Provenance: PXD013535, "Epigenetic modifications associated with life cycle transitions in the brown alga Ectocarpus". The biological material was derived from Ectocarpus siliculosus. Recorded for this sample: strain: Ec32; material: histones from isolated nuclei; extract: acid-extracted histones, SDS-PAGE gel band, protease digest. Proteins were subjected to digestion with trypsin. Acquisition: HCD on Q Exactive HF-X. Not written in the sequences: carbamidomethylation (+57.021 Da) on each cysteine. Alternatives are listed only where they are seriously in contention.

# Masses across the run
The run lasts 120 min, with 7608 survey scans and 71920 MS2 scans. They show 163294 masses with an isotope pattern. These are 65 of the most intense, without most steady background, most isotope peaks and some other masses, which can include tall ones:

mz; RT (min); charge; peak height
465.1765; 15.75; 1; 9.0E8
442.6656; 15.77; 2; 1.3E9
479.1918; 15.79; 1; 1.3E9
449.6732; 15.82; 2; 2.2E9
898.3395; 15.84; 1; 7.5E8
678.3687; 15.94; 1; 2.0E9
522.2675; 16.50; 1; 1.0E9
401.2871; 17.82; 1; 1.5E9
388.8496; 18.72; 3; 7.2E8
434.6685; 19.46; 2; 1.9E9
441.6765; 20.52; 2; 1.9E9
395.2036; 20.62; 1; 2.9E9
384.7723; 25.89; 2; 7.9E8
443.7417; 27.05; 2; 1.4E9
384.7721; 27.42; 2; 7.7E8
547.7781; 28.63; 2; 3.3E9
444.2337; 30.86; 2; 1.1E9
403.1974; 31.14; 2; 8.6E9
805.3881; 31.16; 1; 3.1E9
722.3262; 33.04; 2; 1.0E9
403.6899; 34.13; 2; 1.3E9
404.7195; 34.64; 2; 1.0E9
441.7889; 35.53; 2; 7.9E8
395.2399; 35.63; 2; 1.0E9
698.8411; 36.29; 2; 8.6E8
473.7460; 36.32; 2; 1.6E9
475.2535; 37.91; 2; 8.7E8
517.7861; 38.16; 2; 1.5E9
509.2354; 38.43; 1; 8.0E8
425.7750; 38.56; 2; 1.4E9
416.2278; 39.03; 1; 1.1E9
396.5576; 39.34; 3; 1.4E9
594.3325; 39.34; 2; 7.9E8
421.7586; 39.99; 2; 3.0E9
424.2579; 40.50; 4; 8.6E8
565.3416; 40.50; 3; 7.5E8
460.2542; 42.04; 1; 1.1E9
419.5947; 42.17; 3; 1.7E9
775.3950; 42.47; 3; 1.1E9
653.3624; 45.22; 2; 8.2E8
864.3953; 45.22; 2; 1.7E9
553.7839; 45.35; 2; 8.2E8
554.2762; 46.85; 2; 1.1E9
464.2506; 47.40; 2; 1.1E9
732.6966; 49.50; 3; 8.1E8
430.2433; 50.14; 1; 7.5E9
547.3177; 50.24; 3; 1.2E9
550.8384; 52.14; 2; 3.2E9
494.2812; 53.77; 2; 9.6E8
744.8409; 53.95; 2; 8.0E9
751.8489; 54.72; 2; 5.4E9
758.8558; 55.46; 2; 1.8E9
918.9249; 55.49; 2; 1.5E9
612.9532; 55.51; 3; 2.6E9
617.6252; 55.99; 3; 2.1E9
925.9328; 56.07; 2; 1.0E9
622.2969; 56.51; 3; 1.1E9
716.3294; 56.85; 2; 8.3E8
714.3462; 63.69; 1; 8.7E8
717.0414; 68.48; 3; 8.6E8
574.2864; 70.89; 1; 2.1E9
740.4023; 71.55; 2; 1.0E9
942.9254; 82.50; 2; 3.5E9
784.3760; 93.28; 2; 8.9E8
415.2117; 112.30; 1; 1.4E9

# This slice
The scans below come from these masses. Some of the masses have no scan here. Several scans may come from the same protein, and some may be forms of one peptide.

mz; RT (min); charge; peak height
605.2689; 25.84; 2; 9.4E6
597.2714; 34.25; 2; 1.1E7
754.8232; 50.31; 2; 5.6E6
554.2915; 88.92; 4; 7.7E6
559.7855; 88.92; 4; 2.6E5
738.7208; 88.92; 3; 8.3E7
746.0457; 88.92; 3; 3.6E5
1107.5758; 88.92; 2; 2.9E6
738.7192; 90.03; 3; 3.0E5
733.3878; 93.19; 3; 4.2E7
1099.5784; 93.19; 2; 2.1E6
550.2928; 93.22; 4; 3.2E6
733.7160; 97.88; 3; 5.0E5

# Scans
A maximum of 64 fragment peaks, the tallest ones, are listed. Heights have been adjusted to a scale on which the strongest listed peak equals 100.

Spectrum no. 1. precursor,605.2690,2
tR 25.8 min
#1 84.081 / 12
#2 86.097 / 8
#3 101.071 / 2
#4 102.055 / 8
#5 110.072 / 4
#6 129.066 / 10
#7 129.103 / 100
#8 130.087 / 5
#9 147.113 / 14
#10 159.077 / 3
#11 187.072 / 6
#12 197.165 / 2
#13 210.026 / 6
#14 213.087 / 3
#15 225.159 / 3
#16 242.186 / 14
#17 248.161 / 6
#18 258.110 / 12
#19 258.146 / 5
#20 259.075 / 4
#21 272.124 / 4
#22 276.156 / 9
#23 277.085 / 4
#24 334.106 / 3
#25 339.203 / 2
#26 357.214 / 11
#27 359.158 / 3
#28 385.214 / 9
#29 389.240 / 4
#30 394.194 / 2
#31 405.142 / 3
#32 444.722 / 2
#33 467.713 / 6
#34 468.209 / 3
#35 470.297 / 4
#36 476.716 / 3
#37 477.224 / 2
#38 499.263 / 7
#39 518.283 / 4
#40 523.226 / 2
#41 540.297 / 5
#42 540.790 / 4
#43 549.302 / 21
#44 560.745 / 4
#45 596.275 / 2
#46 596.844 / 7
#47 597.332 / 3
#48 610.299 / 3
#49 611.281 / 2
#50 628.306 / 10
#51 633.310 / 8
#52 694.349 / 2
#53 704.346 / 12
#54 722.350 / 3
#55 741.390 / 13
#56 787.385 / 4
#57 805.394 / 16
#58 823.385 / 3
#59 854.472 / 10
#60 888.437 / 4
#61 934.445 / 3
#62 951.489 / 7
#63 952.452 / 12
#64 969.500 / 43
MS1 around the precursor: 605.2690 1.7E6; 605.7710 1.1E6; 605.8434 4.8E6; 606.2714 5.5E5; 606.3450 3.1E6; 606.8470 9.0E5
Best match: AGEM[Oxidation]TADEIEK [confident]
Fragment annotation: imm. K-NH3 = 84.081, imm. L/I = 86.097, a2 = 101.071, imm. E = 102.055, b2 = 129.066, y1-H2O = 129.103, y1-NH3 = 130.087, y1 = 147.113, b3 = 258.110, y2-H2O = 258.146, y2 = 276.156, internal GEM[Oxidation] = 334.106, y3 = 389.240, y7-H2O++ = 394.194, b4 = 405.142, y8-CH4SO++ = 444.722, y8-H2O++ = 467.713, y8-NH3++ = 468.209, y8++ = 476.716, y4 = 518.283, y10-H2O++ = 560.745, y5 = 633.310, y6 = 704.346, y7-H2O = 787.385, y7 = 805.394, y8-CH4SO = 888.437

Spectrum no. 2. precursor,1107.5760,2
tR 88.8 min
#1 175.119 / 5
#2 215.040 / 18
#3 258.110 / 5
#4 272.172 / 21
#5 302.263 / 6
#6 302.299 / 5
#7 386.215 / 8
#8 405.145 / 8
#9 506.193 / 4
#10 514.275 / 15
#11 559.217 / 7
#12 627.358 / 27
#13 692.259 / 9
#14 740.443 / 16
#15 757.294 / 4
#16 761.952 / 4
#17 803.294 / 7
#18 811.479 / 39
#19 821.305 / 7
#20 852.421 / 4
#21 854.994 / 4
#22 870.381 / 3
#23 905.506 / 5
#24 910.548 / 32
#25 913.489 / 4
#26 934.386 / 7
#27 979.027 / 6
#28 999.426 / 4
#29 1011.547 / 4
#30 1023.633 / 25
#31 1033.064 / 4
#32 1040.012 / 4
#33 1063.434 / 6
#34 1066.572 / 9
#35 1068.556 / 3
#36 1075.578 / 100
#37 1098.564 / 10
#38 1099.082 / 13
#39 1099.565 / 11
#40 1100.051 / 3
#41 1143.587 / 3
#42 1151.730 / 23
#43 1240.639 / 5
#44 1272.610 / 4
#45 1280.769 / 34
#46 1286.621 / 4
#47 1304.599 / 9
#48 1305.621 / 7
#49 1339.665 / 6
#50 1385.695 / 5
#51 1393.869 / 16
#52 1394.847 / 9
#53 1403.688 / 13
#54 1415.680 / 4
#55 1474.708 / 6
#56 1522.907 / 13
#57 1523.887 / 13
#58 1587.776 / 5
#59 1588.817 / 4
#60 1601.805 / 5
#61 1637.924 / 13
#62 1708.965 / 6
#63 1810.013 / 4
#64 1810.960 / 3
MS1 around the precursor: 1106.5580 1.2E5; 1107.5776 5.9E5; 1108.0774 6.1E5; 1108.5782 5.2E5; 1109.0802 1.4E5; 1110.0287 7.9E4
Relative to scan 1, this peptide measures about 1004.61 Da heavier. The peaks in common include that scan's b3 and b4. Moved by the same mass: that scan's y1 to 1151.730 (y10 here), y2 to 1280.769 (y11 here), y3 to 1393.869 (y12 here), y4 to 1522.907 (y13 here), y5 to 1637.924 (y14 here).
Best match: AGEM[Oxidation]TADEIEKLVAIIQNPR [confident]
Fragment annotation: y1 = 175.119, b3 = 258.110, y2 = 272.172, y3 = 386.215, b4 = 405.145, b5 = 506.193, y4 = 514.275, b6-H2O = 559.217, y5 = 627.358, b7 = 692.259, y6 = 740.443, y13++ = 761.952, b8-H2O = 803.294, y7 = 811.479, b8 = 821.305, y15++ = 854.994, b9-CH4SO = 870.381, y16++ = 905.506, y8 = 910.548, b9 = 934.386, y17++ = 979.027, b10-CH4SO = 999.426, y9 = 1023.633, b10 = 1063.434, prec-CH4SO++ = 1075.578, prec-H2O++ = 1098.564, y10 = 1151.730, y11 = 1280.769, b12 = 1304.599, y12 = 1393.869, b13 = 1403.688, b14 = 1474.708, y13 = 1522.907, y14 = 1637.924, y15 = 1708.965, y16 = 1810.013

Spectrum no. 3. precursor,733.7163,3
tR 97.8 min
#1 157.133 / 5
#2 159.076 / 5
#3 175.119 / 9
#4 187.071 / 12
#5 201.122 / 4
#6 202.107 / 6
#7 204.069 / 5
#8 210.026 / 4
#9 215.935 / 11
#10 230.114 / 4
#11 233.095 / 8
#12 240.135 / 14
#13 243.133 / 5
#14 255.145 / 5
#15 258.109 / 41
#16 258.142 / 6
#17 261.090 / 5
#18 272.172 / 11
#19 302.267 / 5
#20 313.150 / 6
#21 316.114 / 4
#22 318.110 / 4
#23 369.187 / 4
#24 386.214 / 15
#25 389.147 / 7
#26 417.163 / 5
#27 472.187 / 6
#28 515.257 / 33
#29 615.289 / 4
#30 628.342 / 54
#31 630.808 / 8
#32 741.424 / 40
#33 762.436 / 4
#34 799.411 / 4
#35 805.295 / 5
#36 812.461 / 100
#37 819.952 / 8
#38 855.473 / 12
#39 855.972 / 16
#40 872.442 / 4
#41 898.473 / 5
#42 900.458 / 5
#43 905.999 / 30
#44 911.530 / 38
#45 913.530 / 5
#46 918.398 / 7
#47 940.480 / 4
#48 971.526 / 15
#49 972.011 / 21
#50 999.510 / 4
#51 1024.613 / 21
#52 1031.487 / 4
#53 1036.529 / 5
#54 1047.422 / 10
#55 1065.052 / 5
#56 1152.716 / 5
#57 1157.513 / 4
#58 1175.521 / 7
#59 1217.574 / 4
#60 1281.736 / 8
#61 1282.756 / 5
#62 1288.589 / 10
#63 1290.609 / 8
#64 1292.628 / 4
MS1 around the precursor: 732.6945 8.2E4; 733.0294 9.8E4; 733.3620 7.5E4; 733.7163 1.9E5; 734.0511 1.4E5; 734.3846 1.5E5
Against scan 2, this peptide measures about 15.01 Da lighter. Shared peaks include that scan's b3, y1, y2 and y3. Shifted by that mass, divided by the ion's charge: that scan's y17++ to 971.526.
Best match: AGEMTADEIEKLVAIIQ[Deamidated]NPR [confident]
Fragment annotation: internal GE-CO = 159.076, y1 = 175.119, internal GE = 187.071, a3 = 230.114, internal MT = 233.095, internal EK-H2O = 240.135, internal EI = 243.133, y2-NH3 = 255.145, b3 = 258.109, internal EK = 258.142, internal EM = 261.090, y2 = 272.172, internal ADE = 316.114, internal GEM = 318.110, y3-NH3 = 369.187, y3 = 386.214, b4 = 389.147, internal TADE = 417.163, b5-H2O = 472.187, y4 = 515.257, y5 = 628.342, y6 = 741.424, y13++ = 762.436, b8 = 805.295, y7 = 812.461, y14++ = 819.952, y15++ = 855.473, y15++ iso1 = 855.972, y16++ = 905.999, y8 = 911.530, y17++ = 971.526, y9 = 1024.613, b10 = 1047.422, y10 = 1152.716, b11-H2O = 1157.513, b11 = 1175.521, y11 = 1281.736

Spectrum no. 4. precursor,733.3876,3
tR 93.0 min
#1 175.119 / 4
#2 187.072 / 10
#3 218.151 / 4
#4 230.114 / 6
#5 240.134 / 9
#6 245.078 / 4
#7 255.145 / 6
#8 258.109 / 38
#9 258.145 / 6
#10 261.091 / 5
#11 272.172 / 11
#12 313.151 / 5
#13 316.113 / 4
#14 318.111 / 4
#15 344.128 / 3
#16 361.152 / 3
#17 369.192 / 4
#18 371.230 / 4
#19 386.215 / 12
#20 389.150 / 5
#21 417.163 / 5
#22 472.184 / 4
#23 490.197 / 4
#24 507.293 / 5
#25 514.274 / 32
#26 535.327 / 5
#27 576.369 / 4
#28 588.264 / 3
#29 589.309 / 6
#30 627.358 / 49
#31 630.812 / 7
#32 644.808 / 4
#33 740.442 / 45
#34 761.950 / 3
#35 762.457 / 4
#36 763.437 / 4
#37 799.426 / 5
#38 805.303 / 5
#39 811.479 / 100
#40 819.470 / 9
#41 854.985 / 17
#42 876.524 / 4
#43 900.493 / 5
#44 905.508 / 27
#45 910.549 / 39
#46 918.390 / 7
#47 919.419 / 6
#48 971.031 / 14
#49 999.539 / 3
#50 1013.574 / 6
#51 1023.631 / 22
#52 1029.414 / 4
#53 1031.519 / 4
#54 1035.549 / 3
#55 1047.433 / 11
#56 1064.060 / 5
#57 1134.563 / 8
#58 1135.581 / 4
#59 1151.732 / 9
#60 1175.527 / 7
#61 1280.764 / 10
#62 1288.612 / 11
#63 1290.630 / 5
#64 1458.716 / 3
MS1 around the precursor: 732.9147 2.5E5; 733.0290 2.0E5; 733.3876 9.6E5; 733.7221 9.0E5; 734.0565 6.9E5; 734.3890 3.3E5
Relative to scan 3, the neutral mass is about 0.99 Da lighter. The peaks in common include scan 3's b3, b4, b8, b10, b11, y1, y2 and y3. Shifted by that mass: that scan's y4 to 514.274, y5 to 627.358, y6 to 740.442, y7 to 811.479, y8 to 910.549.
Best match: AGEMTADEIEKLVAIIQNPR [confident]
Fragment annotation: y1 = 175.119, internal GE = 187.072, a3 = 230.114, internal EK-H2O = 240.134, internal DE = 245.078, y2-NH3 = 255.145, b3 = 258.109, internal EK = 258.145, internal EM = 261.091, y2 = 272.172, internal ADE = 316.113, internal GEM = 318.111, a4 = 361.152, y3-NH3 = 369.192, internal IEK = 371.230, y3 = 386.215, b4 = 389.150, internal TADE = 417.163, b5-H2O = 472.184, b5 = 490.197, y4 = 514.274, y10++ = 576.369, b11++ = 588.264, y5 = 627.358, b12++ = 644.808, y6 = 740.442, y13++ = 761.950, y13++ iso1 = 762.457, b8 = 805.303, y7 = 811.479, y14++ = 819.470, y15++ = 854.985, y16++ = 905.508, y8 = 910.549, b9 = 918.390, y17++ = 971.031, y9 = 1023.631, b10-H2O = 1029.414, y18++ = 1035.549, b10 = 1047.433, y19++ = 1064.060, y10 = 1151.732, b11 = 1175.527, y11 = 1280.764, b12 = 1288.612, b14 = 1458.716

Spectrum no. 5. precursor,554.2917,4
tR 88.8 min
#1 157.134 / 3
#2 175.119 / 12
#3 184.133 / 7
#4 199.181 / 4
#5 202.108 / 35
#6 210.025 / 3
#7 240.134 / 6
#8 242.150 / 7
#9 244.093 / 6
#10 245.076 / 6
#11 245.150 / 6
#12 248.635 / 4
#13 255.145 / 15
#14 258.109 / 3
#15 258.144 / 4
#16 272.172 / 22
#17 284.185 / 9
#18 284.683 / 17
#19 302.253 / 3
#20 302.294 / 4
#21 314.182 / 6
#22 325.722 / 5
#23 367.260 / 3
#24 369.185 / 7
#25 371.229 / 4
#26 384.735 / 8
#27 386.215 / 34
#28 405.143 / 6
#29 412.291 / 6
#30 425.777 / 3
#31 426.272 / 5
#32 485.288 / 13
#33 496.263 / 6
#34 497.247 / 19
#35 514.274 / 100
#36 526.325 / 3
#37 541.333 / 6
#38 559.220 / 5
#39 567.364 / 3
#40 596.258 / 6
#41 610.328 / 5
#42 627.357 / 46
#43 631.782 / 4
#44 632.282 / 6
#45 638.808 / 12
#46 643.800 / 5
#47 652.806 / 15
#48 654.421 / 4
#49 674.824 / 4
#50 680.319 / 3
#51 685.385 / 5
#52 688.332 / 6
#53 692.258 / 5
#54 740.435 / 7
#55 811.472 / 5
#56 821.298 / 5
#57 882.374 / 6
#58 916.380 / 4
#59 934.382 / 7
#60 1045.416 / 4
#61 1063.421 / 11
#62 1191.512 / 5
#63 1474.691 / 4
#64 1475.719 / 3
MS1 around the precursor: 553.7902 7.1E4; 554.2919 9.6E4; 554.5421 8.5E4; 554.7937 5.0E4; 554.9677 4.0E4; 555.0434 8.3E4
Same neutral mass as scan 2, in a different charge state and at about the same time. The peaks in common include that scan's b14, y1, y2, y3, y4, y5, y6 and y7.
Best match: AGEM[Oxidation]TADEIEKLVAIIQNPR [confident]
Fragment annotation: y1 = 175.119, internal EK-H2O = 240.134, internal IQ = 242.150, internal DE = 245.076, y2-NH3 = 255.145, b3 = 258.109, internal EK = 258.144, y2 = 272.172, y5++ = 314.182, y3-NH3 = 369.185, internal IEK = 371.229, y3 = 386.215, b4 = 405.143, internal KLVA = 412.291, internal AIIQ = 426.272, y4-H2O = 496.263, y4-NH3 = 497.247, y4 = 514.274, b6-H2O = 559.220, b11++ = 596.258, y5-NH3 = 610.328, y5 = 627.357, b12-H2O++ = 643.800, b12++ = 652.806, b7 = 692.258, y6 = 740.435, y7 = 811.472, b8 = 821.298, b9-H2O = 916.380, b9 = 934.382, b10-H2O = 1045.416, b10 = 1063.421, b11 = 1191.512, b14 = 1474.691

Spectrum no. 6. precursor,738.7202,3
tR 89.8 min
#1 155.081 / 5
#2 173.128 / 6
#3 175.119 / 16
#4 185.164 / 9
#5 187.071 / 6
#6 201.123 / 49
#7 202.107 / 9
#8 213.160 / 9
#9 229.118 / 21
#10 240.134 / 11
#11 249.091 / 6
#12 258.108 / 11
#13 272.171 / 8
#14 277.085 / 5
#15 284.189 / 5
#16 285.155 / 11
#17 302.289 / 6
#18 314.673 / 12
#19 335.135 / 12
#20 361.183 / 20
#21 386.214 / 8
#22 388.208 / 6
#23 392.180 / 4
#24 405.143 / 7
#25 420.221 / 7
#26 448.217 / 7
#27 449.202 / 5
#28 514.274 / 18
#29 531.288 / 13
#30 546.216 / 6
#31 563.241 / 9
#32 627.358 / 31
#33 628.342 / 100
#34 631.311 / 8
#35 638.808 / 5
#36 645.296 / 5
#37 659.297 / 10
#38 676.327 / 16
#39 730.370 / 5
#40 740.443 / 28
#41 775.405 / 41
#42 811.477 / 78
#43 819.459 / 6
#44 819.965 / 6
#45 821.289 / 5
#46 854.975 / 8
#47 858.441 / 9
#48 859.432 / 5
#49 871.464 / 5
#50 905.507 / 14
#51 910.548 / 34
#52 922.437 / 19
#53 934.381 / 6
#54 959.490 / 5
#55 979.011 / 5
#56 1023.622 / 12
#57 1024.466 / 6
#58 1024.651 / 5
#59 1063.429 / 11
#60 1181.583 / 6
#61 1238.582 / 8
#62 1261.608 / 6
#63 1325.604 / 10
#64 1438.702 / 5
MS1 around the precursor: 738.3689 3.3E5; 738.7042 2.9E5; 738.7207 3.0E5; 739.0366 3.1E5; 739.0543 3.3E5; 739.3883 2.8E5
Same neutral mass as scan 5, in a different charge state. Recurring here: scan 5's b10, y1, y2, y3, y4, y5, y6 and y7.
Best match: AGEM[Oxidation]TADEIEKLVAIIQNPR [confident]
Fragment annotation: y1 = 175.119, b3 = 258.108, y2 = 272.171, y3 = 386.214, b4 = 405.143, y4 = 514.274, y5 = 627.358, y6 = 740.443, y7 = 811.477, y14++ = 819.459, y14++ iso1 = 819.965, b8 = 821.289, y15++ = 854.975, y16++ = 905.507, y8 = 910.548, b9 = 934.381, y17++ = 979.011, y9 = 1023.622, b10 = 1063.429
Likely interfering peptide: DLYGNIVLSGGTTM[Oxidation]FPGIGER (3+, m/z 738.37): b2 = 229.118, y3 = 361.183, b3 = 392.180, b4 = 449.202, y5 = 531.288, y6 = 628.342, b6 = 676.327, y7 = 775.405, y12 = 1238.582, y14 = 1438.702

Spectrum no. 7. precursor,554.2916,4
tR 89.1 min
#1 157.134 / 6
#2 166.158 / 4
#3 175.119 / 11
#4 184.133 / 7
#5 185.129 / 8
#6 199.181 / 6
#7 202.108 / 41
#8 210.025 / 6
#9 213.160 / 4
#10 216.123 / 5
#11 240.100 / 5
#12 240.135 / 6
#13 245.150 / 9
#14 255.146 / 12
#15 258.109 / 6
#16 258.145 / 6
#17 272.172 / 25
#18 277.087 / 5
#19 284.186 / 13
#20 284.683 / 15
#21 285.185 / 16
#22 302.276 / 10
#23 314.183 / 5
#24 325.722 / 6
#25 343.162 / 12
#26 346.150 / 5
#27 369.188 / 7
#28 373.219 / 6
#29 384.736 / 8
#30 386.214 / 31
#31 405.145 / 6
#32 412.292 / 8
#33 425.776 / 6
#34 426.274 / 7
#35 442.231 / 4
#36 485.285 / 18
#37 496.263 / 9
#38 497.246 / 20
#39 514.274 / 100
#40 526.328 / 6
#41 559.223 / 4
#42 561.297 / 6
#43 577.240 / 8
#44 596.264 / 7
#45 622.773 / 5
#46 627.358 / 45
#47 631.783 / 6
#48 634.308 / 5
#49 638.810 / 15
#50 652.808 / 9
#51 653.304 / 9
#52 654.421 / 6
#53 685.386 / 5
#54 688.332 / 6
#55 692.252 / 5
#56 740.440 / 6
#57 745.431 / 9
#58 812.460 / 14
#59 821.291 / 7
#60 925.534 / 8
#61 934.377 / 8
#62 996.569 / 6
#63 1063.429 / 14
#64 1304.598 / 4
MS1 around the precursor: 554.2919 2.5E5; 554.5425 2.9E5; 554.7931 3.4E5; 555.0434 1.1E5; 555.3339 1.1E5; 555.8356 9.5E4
Same neutral mass as scan 2, at another charge and at about the same time. Shared peaks include scan 2's b10, b12, y1, y2, y3, y4, y5 and y6.
Best match: AGEM[Oxidation]TADEIEKLVAIIQNPR [confident]
Fragment annotation: internal AI-CO = 157.134, y1 = 175.119, internal AI = 185.129, internal LV = 213.160, b3-H2O = 240.100, internal EK-H2O = 240.135, y2-NH3 = 255.146, b3 = 258.109, internal EK = 258.145, y2 = 272.172, internal EM[Oxidation] = 277.087, y5++ = 314.183, y3-NH3 = 369.188, y3 = 386.214, b4 = 405.145, internal KLVA = 412.292, internal AIIQ = 426.274, y4-H2O = 496.263, y4-NH3 = 497.246, y4 = 514.274, b6-H2O = 559.223, b11++ = 596.264, y5 = 627.358, b12++ = 652.808, b12++ iso1 = 653.304, b7 = 692.252, y6 = 740.440, b8 = 821.291, b9 = 934.377, b10 = 1063.429, b12 = 1304.598

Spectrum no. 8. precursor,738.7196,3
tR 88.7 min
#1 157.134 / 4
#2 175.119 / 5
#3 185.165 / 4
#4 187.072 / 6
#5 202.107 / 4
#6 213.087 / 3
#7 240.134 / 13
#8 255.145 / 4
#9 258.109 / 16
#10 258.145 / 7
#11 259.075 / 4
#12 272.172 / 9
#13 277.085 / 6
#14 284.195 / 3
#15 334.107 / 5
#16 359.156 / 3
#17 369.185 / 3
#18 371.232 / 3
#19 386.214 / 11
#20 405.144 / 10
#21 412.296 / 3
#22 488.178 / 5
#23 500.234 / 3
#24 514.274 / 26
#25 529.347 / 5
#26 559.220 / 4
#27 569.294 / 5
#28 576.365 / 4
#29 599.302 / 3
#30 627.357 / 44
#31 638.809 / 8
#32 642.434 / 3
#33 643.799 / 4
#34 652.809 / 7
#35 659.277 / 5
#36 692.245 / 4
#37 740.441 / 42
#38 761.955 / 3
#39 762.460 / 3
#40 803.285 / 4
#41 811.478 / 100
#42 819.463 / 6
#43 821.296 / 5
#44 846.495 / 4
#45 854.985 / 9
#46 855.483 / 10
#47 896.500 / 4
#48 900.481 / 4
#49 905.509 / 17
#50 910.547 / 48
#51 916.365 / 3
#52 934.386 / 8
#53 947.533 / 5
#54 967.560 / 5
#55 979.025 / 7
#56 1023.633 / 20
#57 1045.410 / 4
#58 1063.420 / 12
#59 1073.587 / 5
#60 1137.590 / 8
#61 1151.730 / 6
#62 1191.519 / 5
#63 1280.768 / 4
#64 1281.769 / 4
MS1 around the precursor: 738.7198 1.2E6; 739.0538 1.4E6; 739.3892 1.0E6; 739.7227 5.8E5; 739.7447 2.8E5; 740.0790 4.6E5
The same neutral mass as scan 7, in a different charge state and at about the same time. Recurring here: scan 7's b10, b12++, y1, y2, y3, y4, y5 and y6.
Best match: AGEM[Oxidation]TADEIEKLVAIIQNPR [confident]
Fragment annotation: y1 = 175.119, internal GE = 187.072, internal EK-H2O = 240.134, y2-NH3 = 255.145, b3 = 258.109, internal EK = 258.145, internal EM[Oxidation]-H2O = 259.075, y2 = 272.172, internal EM[Oxidation] = 277.085, internal LVA = 284.195, internal GEM[Oxidation] = 334.107, y3-NH3 = 369.185, internal IEK = 371.232, y3 = 386.214, b4 = 405.144, b5-H2O = 488.178, y4 = 514.274, b6-H2O = 559.220, y10++ = 576.365, y5 = 627.357, b12-H2O++ = 643.799, b12++ = 652.809, y6 = 740.441, y13++ = 761.955, y13++ iso1 = 762.460, b8-H2O = 803.285, y7 = 811.478, y14++ = 819.463, b8 = 821.296, y15++ = 854.985, y15++ iso1 = 855.483, y16-H2O++ = 896.500, y16++ = 905.509, y8 = 910.547, b9-H2O = 916.365, b9 = 934.386, y17++ = 979.025, y9 = 1023.633, b10-H2O = 1045.410, b10 = 1063.420, y10 = 1151.730, b11 = 1191.519, y11 = 1280.768, y11 iso1 = 1281.769

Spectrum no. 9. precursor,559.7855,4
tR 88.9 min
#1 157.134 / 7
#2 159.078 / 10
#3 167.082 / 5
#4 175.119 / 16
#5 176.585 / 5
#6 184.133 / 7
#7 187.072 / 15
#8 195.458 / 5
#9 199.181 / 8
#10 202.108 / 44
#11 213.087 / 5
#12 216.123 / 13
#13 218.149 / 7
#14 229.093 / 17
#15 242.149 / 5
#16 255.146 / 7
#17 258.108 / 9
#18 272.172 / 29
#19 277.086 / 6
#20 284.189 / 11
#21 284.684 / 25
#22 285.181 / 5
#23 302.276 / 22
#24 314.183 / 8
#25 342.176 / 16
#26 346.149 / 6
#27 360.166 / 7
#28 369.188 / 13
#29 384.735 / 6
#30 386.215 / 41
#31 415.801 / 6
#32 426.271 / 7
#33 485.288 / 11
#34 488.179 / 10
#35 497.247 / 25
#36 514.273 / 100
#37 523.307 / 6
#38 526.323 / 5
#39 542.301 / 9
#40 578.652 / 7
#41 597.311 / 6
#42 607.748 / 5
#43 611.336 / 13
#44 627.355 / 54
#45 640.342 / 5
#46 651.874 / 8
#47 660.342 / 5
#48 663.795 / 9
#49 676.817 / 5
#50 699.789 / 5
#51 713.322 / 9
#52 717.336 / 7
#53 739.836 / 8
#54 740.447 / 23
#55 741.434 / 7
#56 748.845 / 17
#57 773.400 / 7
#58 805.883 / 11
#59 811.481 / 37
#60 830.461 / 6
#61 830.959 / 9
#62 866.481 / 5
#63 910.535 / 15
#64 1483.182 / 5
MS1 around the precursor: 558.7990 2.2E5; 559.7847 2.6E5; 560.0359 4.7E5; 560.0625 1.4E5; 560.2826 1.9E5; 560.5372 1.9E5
Against scan 6, this peptide measures about 21.97 Da heavier. Recurring here: scan 6's y1, y2, y3, y4, y5, y6, y7 and y8. Shifted by that mass, divided by the ion's charge: that scan's y14++ to 830.461.
Best match: AGEM[Oxidation]TADEIEKLVAIIQNPR with a sodium ion in place of a proton (+21.982 Da) (unlocalised) [fairly confident]
Fragment annotation: internal GE-CO = 159.078, y1 = 175.119, internal GE = 187.072, internal IQ = 242.149, y2-NH3 = 255.146, b3 = 258.108, y2 = 272.172, internal EM[Oxidation] = 277.086, y5++ = 314.183, y3-NH3 = 369.188, y3 = 386.215, internal AIIQ = 426.271, b5-H2O = 488.179, y4-NH3 = 497.247, y4 = 514.273, y16+++ = 611.336, y5 = 627.355, y11++ = 651.874, y17+++ = 660.342, b12++ = 663.795, b13++ = 713.322, b14-H2O++ = 739.836, y6 = 740.447, b14++ = 748.845, y7 = 811.481, y14++ = 830.461, y14++ iso1 = 830.959, y8 = 910.535

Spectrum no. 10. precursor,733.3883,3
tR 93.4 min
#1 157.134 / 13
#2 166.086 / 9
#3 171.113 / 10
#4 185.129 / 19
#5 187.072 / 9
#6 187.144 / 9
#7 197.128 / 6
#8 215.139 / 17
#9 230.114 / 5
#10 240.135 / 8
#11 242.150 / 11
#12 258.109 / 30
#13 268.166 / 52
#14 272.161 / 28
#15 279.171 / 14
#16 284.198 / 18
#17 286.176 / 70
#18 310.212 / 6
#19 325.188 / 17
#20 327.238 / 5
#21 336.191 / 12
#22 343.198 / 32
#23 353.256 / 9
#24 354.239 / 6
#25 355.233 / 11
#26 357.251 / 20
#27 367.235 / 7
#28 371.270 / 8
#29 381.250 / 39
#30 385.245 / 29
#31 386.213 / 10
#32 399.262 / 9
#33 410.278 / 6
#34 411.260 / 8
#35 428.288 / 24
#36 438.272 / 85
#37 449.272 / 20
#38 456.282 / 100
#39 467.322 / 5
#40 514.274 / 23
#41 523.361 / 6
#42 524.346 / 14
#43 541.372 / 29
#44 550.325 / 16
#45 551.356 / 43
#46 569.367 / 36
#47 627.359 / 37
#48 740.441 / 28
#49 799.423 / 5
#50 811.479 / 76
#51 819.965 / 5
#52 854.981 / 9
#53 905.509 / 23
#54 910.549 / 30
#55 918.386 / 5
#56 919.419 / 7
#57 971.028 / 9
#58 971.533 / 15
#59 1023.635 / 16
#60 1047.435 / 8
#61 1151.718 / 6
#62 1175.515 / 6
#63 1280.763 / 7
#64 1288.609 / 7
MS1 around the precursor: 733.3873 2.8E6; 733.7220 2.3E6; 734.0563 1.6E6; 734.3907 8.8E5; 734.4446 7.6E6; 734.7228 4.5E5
The same precursor as scan 4 and at about the same time. Recurring here: scan 4's y7, y8, y9, y10, y11, y15++, y16++ and y17++.
Best match: AGEMTADEIEKLVAIIQNPR [confident]
Fragment annotation: a3 = 230.114, b3 = 258.109, internal LVA = 284.198, internal IIQ = 355.233, y3 = 386.213, y4 = 514.274, y5 = 627.359, y6 = 740.441, y7 = 811.479, y15++ = 854.981, y16++ = 905.509, y8 = 910.549, b9 = 918.386, y17++ = 971.028, y17++ iso1 = 971.533, y9 = 1023.635, b10 = 1047.435, y10 = 1151.718, b11 = 1175.515, y11 = 1280.763, b12 = 1288.609

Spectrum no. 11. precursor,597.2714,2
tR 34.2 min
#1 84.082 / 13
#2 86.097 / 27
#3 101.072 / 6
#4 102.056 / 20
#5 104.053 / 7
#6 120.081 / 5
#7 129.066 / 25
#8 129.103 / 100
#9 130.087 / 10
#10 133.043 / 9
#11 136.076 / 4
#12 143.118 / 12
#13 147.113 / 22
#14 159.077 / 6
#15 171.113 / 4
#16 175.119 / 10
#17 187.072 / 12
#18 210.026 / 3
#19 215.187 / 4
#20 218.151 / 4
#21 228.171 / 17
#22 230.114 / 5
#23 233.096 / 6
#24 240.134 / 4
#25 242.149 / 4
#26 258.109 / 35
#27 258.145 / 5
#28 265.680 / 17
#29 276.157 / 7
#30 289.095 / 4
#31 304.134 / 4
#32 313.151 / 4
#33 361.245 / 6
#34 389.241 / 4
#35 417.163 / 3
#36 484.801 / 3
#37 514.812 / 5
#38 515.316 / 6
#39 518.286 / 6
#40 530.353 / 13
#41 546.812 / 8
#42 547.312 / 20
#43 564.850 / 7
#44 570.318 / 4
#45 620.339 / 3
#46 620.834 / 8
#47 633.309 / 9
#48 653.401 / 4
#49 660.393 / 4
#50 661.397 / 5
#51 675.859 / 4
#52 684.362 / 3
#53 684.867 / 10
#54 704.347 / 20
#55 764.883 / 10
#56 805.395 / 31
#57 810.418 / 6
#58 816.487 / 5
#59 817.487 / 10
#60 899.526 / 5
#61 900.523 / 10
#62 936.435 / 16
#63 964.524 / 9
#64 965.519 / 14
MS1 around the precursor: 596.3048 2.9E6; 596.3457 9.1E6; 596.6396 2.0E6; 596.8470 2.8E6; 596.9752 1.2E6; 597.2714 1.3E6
Relative to scan 1, this peptide measures about 16.00 Da lighter. The peaks in common include scan 1's b3, y1, y2, y3, y4, y5, y6 and y7.
Best match: AGEMTADEIEK [confident]
Fragment annotation: imm. K-NH3 = 84.082, imm. L/I = 86.097, a2 = 101.072, imm. E = 102.056, imm. M = 104.053, b2 = 129.066, y1-H2O = 129.103, y1-NH3 = 130.087, y1 = 147.113, a3 = 230.114, b3 = 258.109, y2-H2O = 258.145, y2 = 276.157, internal MTA = 304.134, y3 = 389.241, internal TADE = 417.163, y4 = 518.286, y5 = 633.309, y6 = 704.347, y7 = 805.395, y8 = 936.435

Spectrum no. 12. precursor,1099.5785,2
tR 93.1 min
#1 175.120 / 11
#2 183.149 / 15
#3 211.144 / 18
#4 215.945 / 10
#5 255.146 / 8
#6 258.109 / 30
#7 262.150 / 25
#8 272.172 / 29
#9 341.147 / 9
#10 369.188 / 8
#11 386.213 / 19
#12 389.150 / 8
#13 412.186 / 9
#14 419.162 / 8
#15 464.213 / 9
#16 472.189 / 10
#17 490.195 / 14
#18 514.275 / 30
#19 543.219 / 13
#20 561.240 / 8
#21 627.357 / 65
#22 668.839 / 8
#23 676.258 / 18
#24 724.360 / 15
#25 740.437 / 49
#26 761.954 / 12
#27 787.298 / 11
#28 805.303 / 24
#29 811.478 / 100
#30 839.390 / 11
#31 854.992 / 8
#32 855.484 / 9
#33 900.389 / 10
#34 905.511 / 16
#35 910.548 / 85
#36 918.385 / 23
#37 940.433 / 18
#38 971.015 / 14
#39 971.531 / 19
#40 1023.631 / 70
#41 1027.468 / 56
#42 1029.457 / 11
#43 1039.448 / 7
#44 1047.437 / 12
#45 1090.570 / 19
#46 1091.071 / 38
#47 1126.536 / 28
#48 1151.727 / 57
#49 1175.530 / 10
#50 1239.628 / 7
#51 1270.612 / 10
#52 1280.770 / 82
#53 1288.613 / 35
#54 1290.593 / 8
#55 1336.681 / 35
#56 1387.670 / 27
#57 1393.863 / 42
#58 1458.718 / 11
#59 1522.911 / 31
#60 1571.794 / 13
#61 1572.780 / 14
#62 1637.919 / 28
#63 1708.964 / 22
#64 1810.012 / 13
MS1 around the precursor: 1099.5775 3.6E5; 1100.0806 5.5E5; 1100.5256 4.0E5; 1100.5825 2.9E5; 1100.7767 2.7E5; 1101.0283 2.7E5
Same neutral mass as scan 10, at another charge and at about the same time. The peaks in common include scan 10's y7, y8, y9, y10, y11, y15++, y16++ and y17++.
Best match: AGEMTADEIEKLVAIIQNPR [confident]
Fragment annotation: y1 = 175.120, y2-NH3 = 255.146, b3 = 258.109, y2 = 272.172, y3-NH3 = 369.188, y3 = 386.213, b4 = 389.150, internal GEMT = 419.162, b5-H2O = 472.189, b5 = 490.195, y4 = 514.275, b6-H2O = 543.219, b6 = 561.240, y5 = 627.357, b7 = 676.258, y6 = 740.437, y13++ = 761.954, b8-H2O = 787.298, b8 = 805.303, y7 = 811.478, y15++ = 854.992, b9-H2O = 900.389, y16++ = 905.511, y8 = 910.548, b9 = 918.385, y17++ = 971.015, y9 = 1023.631, b10 = 1047.437, prec-H2O++ = 1090.570, prec-NH3++ = 1091.071, y10 = 1151.727, b11 = 1175.530, b12-H2O = 1270.612, y11 = 1280.770, b12 = 1288.613, b13 = 1387.670, y12 = 1393.863, b14 = 1458.718, y13 = 1522.911, b15 = 1571.794, y14 = 1637.919, y15 = 1708.964, y16 = 1810.012

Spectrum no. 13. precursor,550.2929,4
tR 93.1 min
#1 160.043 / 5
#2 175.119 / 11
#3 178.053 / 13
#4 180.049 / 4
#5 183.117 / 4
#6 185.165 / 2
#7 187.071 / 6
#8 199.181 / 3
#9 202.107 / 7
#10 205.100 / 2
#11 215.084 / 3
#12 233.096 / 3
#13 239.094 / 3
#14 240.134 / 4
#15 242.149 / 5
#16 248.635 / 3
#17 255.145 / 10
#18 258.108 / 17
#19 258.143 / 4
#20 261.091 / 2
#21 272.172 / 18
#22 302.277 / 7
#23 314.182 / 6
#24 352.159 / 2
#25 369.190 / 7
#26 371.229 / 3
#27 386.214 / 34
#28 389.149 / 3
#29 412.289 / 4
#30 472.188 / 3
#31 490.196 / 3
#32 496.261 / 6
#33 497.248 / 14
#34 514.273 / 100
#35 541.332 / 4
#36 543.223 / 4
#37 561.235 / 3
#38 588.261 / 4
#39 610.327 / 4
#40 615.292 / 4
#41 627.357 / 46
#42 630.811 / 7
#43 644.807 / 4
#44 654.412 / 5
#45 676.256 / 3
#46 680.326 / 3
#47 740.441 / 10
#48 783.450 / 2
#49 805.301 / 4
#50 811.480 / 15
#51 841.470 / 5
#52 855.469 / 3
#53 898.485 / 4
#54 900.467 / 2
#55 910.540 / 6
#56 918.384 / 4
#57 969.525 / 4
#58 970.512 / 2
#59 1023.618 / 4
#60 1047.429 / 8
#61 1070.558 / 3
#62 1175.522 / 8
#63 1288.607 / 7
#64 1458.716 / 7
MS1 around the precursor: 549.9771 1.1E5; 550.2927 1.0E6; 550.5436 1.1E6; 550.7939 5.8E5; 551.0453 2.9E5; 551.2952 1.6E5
Same neutral mass as scan 12, in a different charge state and at about the same time. Shared peaks include that scan's y1, y2, y3, y4, y5, y6, y7 and y8.
Best match: AGEMTADEIEKLVAIIQNPR [confident]
Fragment annotation: y1 = 175.119, internal GE = 187.071, internal MT-CO = 205.100, internal MT-H2O = 215.084, internal MT = 233.096, internal EK-H2O = 240.134, internal IQ = 242.149, y2-NH3 = 255.145, b3 = 258.108, internal EK = 258.143, internal EM = 261.091, y2 = 272.172, y5++ = 314.182, y3-NH3 = 369.190, internal IEK = 371.229, y3 = 386.214, b4 = 389.149, internal KLVA = 412.289, b5-H2O = 472.188, b5 = 490.196, y4-H2O = 496.261, y4-NH3 = 497.248, y4 = 514.273, b6-H2O = 543.223, b6 = 561.235, b11++ = 588.261, y5-NH3 = 610.327, y5 = 627.357, b12++ = 644.807, b7 = 676.256, y6 = 740.441, b8 = 805.301, y7 = 811.480, y8 = 910.540, b9 = 918.384, b10 = 1047.429, b11 = 1175.522, b12 = 1288.607, b14 = 1458.716

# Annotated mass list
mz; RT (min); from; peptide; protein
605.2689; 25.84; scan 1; AGEM[Oxidation]TADEIEK; 40S ribosomal protein S18 (D8LGL2)
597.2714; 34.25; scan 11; AGEMTADEIEK; 40S ribosomal protein S18 (D8LGL2)
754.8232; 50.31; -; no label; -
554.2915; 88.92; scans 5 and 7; AGEM[Oxidation]TADEIEKLVAIIQNPR; 40S ribosomal protein S18 (D8LGL2)
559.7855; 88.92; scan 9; AGEM[Oxidation]TADEIEKLVAIIQNPR and a sodium ion in place of a proton (+21.982 Da), position not fixed by the fragments; 40S ribosomal protein S18 (D8LGL2)
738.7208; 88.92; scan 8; AGEM[Oxidation]TADEIEKLVAIIQNPR; 40S ribosomal protein S18 (D8LGL2)
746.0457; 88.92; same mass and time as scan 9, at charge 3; AGEM[Oxidation]TADEIEKLVAIIQNPR + a sodium ion in place of a proton (+21.982 Da) (site open); 40S ribosomal protein S18 (D8LGL2)
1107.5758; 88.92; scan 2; AGEM[Oxidation]TADEIEKLVAIIQNPR; 40S ribosomal protein S18 (D8LGL2)
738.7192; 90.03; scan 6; AGEM[Oxidation]TADEIEKLVAIIQNPR; 40S ribosomal protein S18 (D8LGL2)
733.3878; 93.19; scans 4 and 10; AGEMTADEIEKLVAIIQNPR; 40S ribosomal protein S18 (D8LGL2)
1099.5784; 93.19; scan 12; AGEMTADEIEKLVAIIQNPR; 40S ribosomal protein S18 (D8LGL2)
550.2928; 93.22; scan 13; AGEMTADEIEKLVAIIQNPR; 40S ribosomal protein S18 (D8LGL2)
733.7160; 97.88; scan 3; AGEMTADEIEKLVAIIQ[Deamidated]NPR; 40S ribosomal protein S18 (D8LGL2)

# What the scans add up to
- Scans 1, 2, 3, 4, 5, 6, 7, 8, 9, 10, 11, 12 and 13: 2 peptides of 40S ribosomal protein S18 (Esi_0174_0006, D8LGL2). These scans cover residues 96-115 of its 192 residues.